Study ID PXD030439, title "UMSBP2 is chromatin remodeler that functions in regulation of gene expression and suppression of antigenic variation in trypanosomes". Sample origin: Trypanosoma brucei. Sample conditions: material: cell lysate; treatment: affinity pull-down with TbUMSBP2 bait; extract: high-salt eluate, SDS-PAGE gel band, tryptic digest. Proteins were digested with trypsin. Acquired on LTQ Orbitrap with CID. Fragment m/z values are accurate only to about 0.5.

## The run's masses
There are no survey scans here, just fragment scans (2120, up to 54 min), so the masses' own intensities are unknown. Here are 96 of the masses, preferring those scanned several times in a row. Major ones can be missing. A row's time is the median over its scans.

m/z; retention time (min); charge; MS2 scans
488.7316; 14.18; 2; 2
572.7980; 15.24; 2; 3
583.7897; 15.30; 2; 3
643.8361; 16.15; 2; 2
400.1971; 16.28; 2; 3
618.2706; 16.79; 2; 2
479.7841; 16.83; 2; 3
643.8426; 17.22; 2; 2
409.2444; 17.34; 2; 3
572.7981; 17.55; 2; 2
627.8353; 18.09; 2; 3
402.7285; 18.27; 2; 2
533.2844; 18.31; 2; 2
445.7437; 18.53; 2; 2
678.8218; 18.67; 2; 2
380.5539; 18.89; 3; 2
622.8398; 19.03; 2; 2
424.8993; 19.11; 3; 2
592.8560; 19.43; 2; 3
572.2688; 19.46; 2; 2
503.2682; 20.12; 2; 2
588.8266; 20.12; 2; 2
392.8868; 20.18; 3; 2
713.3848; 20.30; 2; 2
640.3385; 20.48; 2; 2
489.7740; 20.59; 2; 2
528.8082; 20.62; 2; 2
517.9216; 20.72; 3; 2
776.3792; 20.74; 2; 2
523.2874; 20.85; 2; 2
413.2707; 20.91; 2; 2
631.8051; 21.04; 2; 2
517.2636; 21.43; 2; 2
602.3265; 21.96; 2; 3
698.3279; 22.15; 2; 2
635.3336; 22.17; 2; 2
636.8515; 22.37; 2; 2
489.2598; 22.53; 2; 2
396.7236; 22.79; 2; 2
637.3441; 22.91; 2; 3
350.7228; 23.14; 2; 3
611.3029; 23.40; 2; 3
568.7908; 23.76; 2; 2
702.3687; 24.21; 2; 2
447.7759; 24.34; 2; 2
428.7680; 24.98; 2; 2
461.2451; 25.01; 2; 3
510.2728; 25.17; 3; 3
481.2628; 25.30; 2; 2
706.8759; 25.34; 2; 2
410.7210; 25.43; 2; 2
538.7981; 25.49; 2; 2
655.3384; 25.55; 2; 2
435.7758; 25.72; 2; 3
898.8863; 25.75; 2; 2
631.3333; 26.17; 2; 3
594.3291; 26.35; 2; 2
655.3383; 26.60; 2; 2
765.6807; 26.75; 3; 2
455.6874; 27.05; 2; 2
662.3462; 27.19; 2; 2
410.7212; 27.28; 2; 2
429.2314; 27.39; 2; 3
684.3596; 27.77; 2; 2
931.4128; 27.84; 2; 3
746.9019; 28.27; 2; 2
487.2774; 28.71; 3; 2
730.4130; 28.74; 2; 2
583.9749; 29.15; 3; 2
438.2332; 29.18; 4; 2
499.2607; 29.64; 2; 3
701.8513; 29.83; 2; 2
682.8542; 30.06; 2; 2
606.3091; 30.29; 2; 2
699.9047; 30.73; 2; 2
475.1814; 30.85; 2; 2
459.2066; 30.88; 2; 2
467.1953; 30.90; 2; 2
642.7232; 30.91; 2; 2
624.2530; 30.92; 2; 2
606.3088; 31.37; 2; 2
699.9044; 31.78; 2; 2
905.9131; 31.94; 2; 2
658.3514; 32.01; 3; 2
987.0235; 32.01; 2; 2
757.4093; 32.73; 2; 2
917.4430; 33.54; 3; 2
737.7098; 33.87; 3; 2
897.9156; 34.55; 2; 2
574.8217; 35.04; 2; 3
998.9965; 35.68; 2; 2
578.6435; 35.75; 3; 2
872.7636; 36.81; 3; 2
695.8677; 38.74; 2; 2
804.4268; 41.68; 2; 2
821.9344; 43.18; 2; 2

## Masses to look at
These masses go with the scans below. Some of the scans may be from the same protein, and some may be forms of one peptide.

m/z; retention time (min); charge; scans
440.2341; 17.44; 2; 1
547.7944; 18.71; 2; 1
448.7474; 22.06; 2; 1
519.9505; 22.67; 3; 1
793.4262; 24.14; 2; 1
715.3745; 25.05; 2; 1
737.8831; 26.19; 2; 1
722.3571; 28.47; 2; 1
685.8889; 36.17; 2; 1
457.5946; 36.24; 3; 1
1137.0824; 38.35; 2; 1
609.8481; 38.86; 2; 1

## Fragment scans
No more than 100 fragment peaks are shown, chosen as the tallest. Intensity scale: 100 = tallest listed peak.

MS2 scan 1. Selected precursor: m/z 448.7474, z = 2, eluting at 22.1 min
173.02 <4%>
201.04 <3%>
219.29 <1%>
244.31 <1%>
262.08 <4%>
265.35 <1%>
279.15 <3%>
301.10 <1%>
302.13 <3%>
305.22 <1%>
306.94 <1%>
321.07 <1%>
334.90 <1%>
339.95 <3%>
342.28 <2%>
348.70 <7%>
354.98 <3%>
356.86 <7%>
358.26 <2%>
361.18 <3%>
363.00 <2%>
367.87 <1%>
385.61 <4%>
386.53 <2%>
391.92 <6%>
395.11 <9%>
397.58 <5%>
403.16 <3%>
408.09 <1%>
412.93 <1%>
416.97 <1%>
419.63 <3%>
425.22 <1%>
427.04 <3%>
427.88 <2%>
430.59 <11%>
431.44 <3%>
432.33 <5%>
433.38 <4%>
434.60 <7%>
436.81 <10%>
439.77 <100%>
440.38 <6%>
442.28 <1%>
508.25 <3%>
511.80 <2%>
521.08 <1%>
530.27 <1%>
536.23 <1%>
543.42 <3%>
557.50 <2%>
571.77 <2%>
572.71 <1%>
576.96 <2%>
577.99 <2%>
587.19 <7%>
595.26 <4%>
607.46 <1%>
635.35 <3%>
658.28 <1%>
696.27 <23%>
Candidates, best first:
1. SLTYAVSR (confidence 95%)
Explained peaks: 262.08 (y2 +SR); 361.18 (y3 +V); 595.26 (y5 +YA); 696.27 (y6 +T); 201.04 (b2 +SL); 302.13 (b3 +T); 635.35 (b6 +YAV); 173.02 (a2); 508.25 (a5); 439.77 (parent-H2O 2+)

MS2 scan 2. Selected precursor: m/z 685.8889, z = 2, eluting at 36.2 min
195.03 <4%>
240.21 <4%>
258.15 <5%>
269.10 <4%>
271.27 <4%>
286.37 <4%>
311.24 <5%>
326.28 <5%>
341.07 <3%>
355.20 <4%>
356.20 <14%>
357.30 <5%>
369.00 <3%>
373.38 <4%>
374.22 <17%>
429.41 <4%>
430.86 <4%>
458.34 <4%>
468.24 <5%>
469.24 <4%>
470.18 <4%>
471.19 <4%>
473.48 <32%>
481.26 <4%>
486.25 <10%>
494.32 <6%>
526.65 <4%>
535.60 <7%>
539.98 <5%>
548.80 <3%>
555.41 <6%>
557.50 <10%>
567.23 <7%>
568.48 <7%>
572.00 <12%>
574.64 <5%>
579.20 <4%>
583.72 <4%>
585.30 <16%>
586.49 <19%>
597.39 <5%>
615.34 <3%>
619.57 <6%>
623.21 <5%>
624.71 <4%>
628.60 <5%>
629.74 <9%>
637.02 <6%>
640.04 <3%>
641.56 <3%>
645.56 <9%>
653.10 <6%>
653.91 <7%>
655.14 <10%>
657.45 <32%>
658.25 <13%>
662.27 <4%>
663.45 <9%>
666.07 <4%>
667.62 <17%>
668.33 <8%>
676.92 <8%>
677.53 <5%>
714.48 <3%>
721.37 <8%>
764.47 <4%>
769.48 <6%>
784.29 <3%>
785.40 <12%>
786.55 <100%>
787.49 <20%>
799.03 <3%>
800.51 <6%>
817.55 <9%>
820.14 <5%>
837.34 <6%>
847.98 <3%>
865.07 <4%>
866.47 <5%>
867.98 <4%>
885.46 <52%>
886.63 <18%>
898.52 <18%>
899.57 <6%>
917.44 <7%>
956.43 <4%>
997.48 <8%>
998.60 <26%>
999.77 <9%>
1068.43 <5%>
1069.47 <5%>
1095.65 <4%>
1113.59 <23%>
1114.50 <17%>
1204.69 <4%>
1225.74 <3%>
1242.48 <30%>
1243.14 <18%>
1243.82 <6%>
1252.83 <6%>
Candidates, best first:
1. KEDLVEALVAGAR (confidence 99%)
Explained peaks: 374.22 (y4); 473.48 (y5 +V); 586.49 (y6 +L); 657.45 (y7 +A); 786.55 (y8 +E); 885.46 (y9 +V); 998.60 (y10 +L); 1113.59 (y11 +D); 557.50 (y11 2+); 1242.48 (y12 +E); 258.15 (b2 +KE); 486.25 (b4 +DL); 585.30 (b5 +V); 714.48 (b6 +E); 785.40 (b7 +A); 898.52 (b8 +L); 997.48 (b9 +V); 769.48 (y8-NH3); 1095.65 (y11-H2O); 1225.74 (y12-NH3); 240.21 (b2-H2O); 355.20 (b3-H2O); 468.24 (b4-H2O); 567.23 (b5-H2O); 458.34 (a4); 356.20 (y4-H2O or b3-NH3); 787.49 (y8 isotope); 886.63 (y9 isotope); 899.57 (b8 isotope); 999.77 (y10 isotope); 1114.50 (y11 isotope)

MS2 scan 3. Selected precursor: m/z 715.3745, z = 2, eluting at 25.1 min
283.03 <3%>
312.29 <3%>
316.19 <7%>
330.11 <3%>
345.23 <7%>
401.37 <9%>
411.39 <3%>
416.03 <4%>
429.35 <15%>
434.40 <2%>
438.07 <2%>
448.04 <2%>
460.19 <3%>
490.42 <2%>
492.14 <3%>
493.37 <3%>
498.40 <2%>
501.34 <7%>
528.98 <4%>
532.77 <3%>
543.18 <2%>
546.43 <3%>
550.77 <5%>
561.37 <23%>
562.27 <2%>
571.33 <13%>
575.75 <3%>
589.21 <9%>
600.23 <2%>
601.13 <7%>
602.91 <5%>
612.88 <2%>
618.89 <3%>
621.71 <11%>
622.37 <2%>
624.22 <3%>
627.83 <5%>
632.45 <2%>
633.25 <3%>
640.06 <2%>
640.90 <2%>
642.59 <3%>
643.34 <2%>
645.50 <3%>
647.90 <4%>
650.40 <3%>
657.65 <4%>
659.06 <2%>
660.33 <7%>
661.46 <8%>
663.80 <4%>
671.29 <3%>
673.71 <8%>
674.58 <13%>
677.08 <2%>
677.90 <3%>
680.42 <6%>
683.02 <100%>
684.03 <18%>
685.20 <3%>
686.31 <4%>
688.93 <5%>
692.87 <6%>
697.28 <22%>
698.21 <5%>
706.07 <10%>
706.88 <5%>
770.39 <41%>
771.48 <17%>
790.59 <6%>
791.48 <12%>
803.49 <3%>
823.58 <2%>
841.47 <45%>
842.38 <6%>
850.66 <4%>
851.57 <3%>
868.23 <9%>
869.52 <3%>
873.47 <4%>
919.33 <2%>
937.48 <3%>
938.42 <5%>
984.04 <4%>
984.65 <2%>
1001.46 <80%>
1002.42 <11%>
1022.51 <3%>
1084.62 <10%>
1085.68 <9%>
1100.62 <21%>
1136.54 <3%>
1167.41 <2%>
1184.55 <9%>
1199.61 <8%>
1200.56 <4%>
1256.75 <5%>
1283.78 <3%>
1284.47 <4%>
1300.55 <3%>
Candidates, best first:
1. LSEVC(cam)APQEAVVK (confidence 99%)
Explained peaks: 345.23 (y3 +VVK); 770.39 (y7); 841.47 (y8 +A); 1001.46 (y9 +C(cam)); 1100.62 (y10 +V); 330.11 (b3 +LSE); 429.35 (b4 +V); 589.21 (b5 +C(cam)); 660.33 (b6 +A); 1184.55 (b11); 571.33 (b5-H2O); 401.37 (a4); 561.37 (a5); 771.48 (y7 isotope); 842.38 (y8 isotope); 1002.42 (y9 isotope)

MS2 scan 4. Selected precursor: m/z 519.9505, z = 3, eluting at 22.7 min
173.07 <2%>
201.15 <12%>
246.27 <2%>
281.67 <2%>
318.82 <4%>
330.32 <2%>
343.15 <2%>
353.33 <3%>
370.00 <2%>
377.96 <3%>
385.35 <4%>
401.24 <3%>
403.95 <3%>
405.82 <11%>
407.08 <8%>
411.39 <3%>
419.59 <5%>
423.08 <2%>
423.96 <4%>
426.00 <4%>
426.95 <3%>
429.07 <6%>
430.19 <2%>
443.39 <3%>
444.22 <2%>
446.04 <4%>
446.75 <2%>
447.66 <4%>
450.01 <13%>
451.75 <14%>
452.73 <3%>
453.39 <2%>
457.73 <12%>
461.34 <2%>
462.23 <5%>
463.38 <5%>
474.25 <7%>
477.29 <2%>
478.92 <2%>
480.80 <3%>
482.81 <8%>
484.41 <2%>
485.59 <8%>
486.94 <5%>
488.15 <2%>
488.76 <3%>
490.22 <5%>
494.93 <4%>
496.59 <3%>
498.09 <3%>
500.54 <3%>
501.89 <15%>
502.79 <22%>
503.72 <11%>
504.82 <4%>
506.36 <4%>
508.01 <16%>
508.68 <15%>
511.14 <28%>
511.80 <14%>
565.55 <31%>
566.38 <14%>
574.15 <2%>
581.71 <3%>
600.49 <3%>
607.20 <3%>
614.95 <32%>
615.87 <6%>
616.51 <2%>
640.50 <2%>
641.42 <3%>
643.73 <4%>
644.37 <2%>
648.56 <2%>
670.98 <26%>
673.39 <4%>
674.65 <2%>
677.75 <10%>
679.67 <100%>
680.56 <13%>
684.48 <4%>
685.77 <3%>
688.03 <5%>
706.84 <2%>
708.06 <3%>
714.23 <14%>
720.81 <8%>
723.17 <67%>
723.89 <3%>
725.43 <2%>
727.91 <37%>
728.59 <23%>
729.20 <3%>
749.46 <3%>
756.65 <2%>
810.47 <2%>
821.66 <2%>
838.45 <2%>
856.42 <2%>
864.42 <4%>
Candidates, best first:
1. LSEVC(cam)APQEAVVKK (confidence 99%)
Explained peaks: 673.39 (y6); 450.01 (y8 2+ +PQ); 565.55 (y10 2+ +C(cam)A); 614.95 (y11 2+ +V); 679.67 (y12 2+ +E); 723.17 (y13 2+ +S); 201.15 (b2 +LS); 508.01 (b9 2+)

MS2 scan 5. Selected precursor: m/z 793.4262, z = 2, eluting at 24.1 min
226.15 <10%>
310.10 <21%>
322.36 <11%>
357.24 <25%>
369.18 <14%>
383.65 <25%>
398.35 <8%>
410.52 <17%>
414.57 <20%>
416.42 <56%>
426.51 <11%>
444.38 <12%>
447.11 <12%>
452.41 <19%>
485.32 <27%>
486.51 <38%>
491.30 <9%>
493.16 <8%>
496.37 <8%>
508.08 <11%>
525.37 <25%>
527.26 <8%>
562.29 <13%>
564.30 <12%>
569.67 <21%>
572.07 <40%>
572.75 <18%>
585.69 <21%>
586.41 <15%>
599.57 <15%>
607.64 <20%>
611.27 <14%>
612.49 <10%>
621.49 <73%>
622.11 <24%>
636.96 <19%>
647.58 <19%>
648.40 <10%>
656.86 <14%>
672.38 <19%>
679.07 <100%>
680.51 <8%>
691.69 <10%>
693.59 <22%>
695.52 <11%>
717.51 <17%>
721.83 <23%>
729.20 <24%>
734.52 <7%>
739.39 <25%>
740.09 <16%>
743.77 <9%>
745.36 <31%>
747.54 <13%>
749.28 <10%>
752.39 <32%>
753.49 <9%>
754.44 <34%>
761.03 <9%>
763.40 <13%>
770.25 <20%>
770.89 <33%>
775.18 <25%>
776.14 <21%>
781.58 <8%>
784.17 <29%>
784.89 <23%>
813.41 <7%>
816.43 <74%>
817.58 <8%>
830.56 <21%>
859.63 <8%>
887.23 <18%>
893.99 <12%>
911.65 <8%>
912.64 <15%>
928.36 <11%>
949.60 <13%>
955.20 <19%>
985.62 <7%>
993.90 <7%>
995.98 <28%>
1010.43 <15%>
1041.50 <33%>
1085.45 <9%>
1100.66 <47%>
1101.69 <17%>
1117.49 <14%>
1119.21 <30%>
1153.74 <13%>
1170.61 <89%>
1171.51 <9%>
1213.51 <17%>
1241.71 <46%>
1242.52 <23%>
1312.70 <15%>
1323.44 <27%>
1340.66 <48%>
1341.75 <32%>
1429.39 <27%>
Against scan 3, the neutral mass is about 156.10 Da heavier. The peaks in common include scan 3's y10. Shifted by that mass: that scan's b3 to 486.51 (b4 here), b5 to 745.36 (b6 here), b6 to 816.43 (b7 here), b11 to 1340.66 (b12 here).
Candidates, best first:
1. RLSEVC(cam)APQEAVVK (confidence 99%)
Explained peaks: 416.42 (y4); 1100.66 (y10); 357.24 (b3 +RLS); 486.51 (b4 +E); 745.36 (b6 +VC(cam)); 816.43 (b7 +A); 1041.50 (b9 +PQ); 1170.61 (b10 +E); 1241.71 (b11 +A); 621.49 (b11 2+); 1340.66 (b12 +V); 398.35 (y4-H2O); 527.26 (y5-H2O); 717.51 (a6); 817.58 (b7 isotope); 1101.69 (y10 isotope); 1171.51 (b10 isotope); 1242.52 (b11 isotope); 1341.75 (b12 isotope)

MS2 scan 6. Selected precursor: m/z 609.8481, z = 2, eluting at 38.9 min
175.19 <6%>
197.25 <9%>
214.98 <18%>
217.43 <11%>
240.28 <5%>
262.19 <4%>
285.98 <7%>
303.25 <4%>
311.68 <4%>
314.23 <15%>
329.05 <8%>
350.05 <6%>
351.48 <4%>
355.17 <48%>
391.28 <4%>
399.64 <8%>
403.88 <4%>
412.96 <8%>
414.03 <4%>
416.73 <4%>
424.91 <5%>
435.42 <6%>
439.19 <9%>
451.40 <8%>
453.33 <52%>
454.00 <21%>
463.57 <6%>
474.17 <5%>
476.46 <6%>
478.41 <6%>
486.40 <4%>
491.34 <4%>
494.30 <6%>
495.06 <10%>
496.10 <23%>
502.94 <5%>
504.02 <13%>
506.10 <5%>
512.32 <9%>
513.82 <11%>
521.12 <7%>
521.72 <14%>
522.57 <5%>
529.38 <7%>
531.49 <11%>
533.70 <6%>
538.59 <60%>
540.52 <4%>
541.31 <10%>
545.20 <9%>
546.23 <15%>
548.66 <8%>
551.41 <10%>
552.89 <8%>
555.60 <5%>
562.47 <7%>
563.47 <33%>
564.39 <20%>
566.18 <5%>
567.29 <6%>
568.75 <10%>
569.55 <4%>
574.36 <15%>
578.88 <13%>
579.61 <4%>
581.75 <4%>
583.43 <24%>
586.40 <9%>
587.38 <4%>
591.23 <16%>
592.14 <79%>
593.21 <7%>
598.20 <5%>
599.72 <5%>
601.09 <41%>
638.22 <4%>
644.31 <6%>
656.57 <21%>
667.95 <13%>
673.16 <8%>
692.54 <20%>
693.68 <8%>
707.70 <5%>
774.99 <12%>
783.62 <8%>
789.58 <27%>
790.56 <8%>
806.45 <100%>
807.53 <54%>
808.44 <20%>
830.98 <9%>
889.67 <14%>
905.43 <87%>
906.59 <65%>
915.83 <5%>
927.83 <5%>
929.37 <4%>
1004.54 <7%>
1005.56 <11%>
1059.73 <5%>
Candidates, best first:
1. (ac)-TAVVNEFLKR (confidence 99%)
Explained peaks: 175.19 (y1 +R); 303.25 (y2 +K); 563.47 (y4 +FL); 692.54 (y5 +E); 806.45 (y6 +N); 905.43 (y7 +V); 453.33 (y7 2+); 1004.54 (y8 +V); 538.59 (y9 2+ +A); 214.98 (b2 +(ac)-TA); 314.23 (b3 +V); 656.57 (b6 +VNE); 197.25 (b2-H2O); 601.09 (parent-H2O 2+); 693.68 (y5 isotope); 807.53 (y6 isotope)

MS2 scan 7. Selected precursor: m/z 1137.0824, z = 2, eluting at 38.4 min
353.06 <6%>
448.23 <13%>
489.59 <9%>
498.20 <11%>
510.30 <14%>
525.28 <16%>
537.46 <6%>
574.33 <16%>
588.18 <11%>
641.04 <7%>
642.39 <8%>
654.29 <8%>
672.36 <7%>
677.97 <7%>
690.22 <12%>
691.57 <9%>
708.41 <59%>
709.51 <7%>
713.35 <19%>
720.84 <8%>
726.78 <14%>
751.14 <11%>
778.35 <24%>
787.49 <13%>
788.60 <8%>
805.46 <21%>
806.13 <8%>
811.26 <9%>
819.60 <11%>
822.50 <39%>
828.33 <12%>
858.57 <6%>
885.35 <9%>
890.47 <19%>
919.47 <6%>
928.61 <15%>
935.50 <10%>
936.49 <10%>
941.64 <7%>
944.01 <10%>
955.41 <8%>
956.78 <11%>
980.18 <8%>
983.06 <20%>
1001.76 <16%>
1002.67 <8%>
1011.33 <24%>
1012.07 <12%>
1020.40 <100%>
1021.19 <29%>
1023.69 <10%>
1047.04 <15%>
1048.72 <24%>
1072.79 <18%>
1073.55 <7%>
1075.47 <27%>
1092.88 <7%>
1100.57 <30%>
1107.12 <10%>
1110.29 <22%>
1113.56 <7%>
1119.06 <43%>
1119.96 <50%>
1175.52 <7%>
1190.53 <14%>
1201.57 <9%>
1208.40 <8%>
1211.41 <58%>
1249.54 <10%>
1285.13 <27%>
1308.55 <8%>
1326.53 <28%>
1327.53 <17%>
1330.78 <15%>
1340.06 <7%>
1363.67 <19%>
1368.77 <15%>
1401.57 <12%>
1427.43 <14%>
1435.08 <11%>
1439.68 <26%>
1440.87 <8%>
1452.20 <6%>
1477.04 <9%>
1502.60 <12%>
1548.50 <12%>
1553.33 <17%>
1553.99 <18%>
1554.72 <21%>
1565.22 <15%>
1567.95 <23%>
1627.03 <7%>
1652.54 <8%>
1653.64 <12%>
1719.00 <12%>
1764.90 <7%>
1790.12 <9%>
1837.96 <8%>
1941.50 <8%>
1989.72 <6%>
Candidates, best first:
1. FSPSTTVNLDYLLNPTPEHK (confidence 99%)
Explained peaks: 510.30 (y4); 708.41 (y6 +PT); 822.50 (y7 +N); 935.50 (y8 +L); 1048.72 (y9 +L); 1211.41 (y10 +Y); 1326.53 (y11 +D); 1439.68 (y12 +L); 1553.99 (y13 +N); 1020.40 (y18 2+); 805.46 (y7-NH3); 1837.96 (y16-NH3); 1208.40 (b11-NH3); 919.47 (a9); 709.51 (y6 isotope); 1327.53 (y11 isotope); 1440.87 (y12 isotope)

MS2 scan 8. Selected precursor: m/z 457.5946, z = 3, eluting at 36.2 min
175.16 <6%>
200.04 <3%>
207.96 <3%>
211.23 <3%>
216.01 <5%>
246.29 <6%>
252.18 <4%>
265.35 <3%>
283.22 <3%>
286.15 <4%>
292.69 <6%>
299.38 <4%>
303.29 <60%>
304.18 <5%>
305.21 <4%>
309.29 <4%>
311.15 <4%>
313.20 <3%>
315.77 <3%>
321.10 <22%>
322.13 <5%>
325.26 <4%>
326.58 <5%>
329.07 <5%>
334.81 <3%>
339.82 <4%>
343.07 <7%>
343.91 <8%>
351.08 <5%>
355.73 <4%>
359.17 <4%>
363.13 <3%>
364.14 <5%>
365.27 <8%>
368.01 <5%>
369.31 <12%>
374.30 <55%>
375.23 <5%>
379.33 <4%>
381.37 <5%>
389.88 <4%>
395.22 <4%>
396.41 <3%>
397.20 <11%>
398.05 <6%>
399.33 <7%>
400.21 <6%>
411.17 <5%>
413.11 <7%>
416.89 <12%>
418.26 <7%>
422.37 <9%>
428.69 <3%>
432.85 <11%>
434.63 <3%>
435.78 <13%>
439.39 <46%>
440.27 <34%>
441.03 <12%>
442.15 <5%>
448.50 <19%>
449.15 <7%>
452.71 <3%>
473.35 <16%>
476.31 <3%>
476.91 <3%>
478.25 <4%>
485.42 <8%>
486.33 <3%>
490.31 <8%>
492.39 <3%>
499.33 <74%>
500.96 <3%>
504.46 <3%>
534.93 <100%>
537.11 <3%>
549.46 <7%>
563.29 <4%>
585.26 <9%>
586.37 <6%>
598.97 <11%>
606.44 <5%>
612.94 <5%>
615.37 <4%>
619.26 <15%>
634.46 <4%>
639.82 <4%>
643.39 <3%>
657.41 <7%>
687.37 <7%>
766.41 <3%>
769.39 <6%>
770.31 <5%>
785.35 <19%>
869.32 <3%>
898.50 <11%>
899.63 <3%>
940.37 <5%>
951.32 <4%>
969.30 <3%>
The same neutral mass as scan 2, in a different charge state and at about the same time. The peaks in common include that scan's b5, b7, b8, y4, y5 and y7.
Candidates, best first:
1. KEDLVEALVAGAR (confidence 98%)
Explained peaks: 175.16 (y1 +R); 246.29 (y2 +A); 303.29 (y3 +G); 374.30 (y4 +A); 473.35 (y5 +V); 657.41 (y7 +AL); 585.26 (b5); 785.35 (b7 +EA); 898.50 (b8 +L); 499.33 (b9 2+ +V); 534.93 (b10 2+ +A); 598.97 (b12 2+ +GA); 375.23 (y4 isotope); 899.63 (b8 isotope)

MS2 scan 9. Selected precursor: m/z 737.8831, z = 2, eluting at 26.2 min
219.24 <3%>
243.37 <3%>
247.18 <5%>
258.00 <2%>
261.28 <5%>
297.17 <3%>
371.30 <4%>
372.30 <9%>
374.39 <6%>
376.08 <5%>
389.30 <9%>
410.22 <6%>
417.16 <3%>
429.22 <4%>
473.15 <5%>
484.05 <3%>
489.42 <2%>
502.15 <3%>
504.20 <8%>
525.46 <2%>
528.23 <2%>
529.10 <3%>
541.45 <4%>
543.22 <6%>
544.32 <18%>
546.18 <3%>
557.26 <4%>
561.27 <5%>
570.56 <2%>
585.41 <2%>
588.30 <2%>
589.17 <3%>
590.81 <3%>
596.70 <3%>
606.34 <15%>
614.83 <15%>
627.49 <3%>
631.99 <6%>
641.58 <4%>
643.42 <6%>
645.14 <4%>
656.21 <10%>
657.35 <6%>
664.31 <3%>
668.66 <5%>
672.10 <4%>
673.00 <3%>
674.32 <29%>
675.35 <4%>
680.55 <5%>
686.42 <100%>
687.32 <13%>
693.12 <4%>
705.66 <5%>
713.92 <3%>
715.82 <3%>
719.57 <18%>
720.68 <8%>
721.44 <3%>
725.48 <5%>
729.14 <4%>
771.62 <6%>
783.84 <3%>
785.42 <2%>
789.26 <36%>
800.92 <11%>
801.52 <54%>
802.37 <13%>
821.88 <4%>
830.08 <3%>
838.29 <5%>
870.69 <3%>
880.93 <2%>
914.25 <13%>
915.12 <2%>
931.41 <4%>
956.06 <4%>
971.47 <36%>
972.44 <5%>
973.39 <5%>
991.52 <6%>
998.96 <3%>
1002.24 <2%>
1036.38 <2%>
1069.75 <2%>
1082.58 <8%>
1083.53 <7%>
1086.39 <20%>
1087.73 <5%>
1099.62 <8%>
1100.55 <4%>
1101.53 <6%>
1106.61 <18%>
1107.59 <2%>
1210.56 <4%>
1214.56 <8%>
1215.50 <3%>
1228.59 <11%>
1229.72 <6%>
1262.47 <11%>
Candidates, best first:
1. FVEQGIDPSIQNK (confidence 99%)
Explained peaks: 389.30 (y3 +QNK); 502.15 (y4 +I); 589.17 (y5 +S); 686.42 (y6 +P); 801.52 (y7 +D); 914.25 (y8 +I); 971.47 (y9 +G); 1099.62 (y10 +Q); 1228.59 (y11 +E); 614.83 (y11 2+); 247.18 (b2 +FV); 376.08 (b3 +E); 504.20 (b4 +Q); 561.27 (b5 +G); 674.32 (b6 +I); 789.26 (b7 +D); 973.39 (b9 +PS); 1086.39 (b10 +I); 1214.56 (b11 +Q); 1210.56 (y11-H2O); 543.22 (b5-H2O); 544.32 (b5-NH3); 656.21 (b6-H2O); 219.24 (a2); 675.35 (b6 isotope); 687.32 (y6 isotope); 802.37 (y7 isotope); 915.12 (y8 isotope); 972.44 (y9 isotope); 1100.55 (y10 isotope); 1215.50 (b11 isotope); 1229.72 (y11 isotope)

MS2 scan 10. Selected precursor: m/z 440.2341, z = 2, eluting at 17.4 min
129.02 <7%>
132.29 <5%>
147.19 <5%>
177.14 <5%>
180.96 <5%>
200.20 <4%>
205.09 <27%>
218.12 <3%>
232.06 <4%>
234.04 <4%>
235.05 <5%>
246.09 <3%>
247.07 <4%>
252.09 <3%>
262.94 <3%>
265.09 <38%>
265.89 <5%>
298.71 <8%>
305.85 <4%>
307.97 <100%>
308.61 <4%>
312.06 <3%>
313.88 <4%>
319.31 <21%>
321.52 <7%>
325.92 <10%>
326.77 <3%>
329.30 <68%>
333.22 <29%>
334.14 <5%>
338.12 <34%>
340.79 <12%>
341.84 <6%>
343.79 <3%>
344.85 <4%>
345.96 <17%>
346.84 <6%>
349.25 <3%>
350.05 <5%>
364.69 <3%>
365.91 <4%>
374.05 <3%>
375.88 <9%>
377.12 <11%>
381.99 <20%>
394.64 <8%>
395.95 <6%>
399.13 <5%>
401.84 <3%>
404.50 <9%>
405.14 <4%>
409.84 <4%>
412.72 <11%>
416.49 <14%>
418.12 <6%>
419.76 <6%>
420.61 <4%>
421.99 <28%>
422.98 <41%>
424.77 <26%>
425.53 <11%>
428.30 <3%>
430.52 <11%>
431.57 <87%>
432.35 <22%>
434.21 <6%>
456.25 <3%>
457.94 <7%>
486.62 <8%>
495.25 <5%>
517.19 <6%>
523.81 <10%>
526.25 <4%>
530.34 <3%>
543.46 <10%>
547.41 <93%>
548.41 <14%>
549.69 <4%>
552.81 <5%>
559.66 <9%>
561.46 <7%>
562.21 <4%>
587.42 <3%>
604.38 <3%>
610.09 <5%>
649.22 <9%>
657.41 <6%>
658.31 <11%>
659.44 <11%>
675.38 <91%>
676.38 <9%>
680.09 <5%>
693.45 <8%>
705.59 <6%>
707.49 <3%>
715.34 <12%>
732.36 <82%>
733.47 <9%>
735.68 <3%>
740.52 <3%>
Candidates, best first:
1. FGQVETAK (confidence 99%)
Explained peaks: 147.19 (y1 +K); 218.12 (y2 +A); 319.31 (y3 +T); 547.41 (y5 +VE); 675.38 (y6 +Q); 338.12 (y6 2+); 732.36 (y7 +G); 205.09 (b2 +FG); 333.22 (b3 +Q); 561.46 (b5 +VE); 657.41 (y6-H2O); 658.31 (y6-NH3); 543.46 (b5-H2O); 177.14 (a2); 715.34 (b7-H2O or y7-NH3); 431.57 (parent-H2O 2+); 548.41 (y5 isotope); 676.38 (y6 isotope)

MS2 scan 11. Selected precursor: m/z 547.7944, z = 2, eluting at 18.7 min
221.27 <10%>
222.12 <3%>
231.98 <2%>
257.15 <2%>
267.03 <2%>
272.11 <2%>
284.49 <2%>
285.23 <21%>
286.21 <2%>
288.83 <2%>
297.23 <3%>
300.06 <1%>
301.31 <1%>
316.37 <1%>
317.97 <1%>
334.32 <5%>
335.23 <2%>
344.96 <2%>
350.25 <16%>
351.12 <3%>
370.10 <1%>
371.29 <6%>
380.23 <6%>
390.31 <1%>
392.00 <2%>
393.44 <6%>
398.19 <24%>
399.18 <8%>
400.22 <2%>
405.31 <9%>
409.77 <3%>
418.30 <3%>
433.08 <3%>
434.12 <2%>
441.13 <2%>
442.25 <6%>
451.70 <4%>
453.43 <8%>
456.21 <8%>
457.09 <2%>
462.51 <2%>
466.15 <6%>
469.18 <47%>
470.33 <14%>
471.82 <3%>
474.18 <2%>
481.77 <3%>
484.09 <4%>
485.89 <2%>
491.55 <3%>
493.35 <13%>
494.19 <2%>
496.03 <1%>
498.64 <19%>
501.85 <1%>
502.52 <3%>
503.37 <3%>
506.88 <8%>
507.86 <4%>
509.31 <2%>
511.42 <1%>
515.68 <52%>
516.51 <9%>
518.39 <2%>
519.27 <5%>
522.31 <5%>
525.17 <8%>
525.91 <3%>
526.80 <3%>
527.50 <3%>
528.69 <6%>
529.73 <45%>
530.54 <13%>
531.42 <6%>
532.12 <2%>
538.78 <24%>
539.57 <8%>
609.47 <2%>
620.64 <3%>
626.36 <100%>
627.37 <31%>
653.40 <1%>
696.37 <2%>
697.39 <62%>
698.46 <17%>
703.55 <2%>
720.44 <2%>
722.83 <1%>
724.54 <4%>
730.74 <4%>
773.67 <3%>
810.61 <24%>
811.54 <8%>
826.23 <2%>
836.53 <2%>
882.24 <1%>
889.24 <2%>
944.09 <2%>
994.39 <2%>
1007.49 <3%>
Candidates, best first:
1. M(ox)HLAPSAPVR (confidence 99%)
Explained peaks: 371.29 (y3 +PVR); 442.25 (y4 +A); 626.36 (y6 +PS); 697.39 (y7 +A); 810.61 (y8 +L); 285.23 (b2 +M(ox)H); 398.19 (b3 +L); 469.18 (b4 +A); 267.03 (b2-H2O); 380.23 (b3-H2O); 696.37 (a7); 538.78 (parent-H2O 2+); 399.18 (b3 isotope); 470.33 (b4 isotope); 627.37 (y6 isotope); 698.46 (y7 isotope); 811.54 (y8 isotope)

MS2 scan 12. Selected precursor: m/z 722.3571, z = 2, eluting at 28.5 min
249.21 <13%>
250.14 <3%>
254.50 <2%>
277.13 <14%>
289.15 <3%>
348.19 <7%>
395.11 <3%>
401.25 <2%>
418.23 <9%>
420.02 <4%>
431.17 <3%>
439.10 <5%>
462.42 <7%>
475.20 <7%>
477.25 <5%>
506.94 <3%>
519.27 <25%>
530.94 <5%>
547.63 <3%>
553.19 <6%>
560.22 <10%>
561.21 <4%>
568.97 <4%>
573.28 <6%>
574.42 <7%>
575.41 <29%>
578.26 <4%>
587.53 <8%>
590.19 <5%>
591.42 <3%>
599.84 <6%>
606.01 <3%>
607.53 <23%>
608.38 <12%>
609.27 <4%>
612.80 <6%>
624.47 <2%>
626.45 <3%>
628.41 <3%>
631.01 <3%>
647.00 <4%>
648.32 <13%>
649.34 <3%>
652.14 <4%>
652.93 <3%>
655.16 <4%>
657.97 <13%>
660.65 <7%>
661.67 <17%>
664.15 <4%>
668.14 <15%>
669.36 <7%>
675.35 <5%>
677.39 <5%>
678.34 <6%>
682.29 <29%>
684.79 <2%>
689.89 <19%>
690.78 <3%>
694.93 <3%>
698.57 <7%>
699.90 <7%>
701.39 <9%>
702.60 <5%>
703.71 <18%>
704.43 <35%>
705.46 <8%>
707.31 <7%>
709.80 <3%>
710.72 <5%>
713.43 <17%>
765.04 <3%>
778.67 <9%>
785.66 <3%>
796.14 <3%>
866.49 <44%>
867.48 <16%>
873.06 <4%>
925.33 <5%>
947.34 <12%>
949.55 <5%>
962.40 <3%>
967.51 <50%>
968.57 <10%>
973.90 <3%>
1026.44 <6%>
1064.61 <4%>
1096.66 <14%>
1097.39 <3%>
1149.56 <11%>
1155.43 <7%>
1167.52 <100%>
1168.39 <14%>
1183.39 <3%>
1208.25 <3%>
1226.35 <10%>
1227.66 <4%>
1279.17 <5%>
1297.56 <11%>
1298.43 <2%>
Candidates, best first:
1. YIAETFAETEAAK (confidence 99%)
Explained peaks: 289.15 (y3 +AAK); 418.23 (y4 +E); 519.27 (y5 +T); 648.32 (y6 +E); 866.49 (y8 +FA); 967.51 (y9 +T); 1096.66 (y10 +E); 1167.52 (y11 +A); 277.13 (b2 +YI); 348.19 (b3 +A); 477.25 (b4 +E); 578.26 (b5 +T); 1026.44 (b9); 1155.43 (b10 +E); 1297.56 (b12 +AA); 401.25 (y4-NH3); 701.39 (y7-H2O); 949.55 (y9-H2O); 1149.56 (y11-H2O); 575.41 (y11-H2O 2+); 560.22 (b5-H2O); 707.31 (b6-H2O); 249.21 (a2); 713.43 (parent-H2O 2+); 561.21 (b5-H2O isotope); 649.34 (y6 isotope); 867.48 (y8 isotope); 968.57 (y9 isotope); 1168.39 (y11 isotope); 1298.43 (b12 isotope)

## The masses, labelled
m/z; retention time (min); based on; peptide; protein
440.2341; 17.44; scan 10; FGQVETAK; Tb03.48K5.840
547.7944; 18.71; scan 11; M(ox)HLAPSAPVR; Tb03.48K5.840
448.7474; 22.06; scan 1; SLTYAVSR; Isovaleryl-coA dehydrogenase, putative (Q387A0)
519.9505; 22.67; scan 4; LSEVC(cam)APQEAVVKK; Tb03.48K5.840
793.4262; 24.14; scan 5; RLSEVC(cam)APQEAVVK; Tb03.48K5.840
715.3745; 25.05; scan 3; LSEVC(cam)APQEAVVK; Tb03.48K5.840
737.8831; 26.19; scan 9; FVEQGIDPSIQNK; Tb03.48K5.840
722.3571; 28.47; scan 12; YIAETFAETEAAK; Isovaleryl-coA dehydrogenase, putative (Q387A0)
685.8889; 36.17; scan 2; KEDLVEALVAGAR; Tb03.48K5.840
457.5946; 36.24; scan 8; KEDLVEALVAGAR; Tb03.48K5.840
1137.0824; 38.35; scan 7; FSPSTTVNLDYLLNPTPEHK; Isovaleryl-coA dehydrogenase, putative (Q387A0)
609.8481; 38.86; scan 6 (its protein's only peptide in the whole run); (ac)-TAVVNEFLKR; Acidocalcisomal exopolyphosphatase, putative (Q38FJ8) (rests on one peptide)

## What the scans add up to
- Scans 1, 7 and 12: 3 peptides of Isovaleryl-coA dehydrogenase, putative (Tb11.55.0026, Q387A0). These scans cover residues 25-44 and 314-334 of its 411 residues.
- Scans 2, 3, 4, 5, 8, 9, 10 and 11: 7 peptides of Uncharacterized protein (Tb03.48K5.840, Q582N1). These scans cover residues 35-47, 59-66, 92-104, 305-319 and 327-336 of its 347 residues.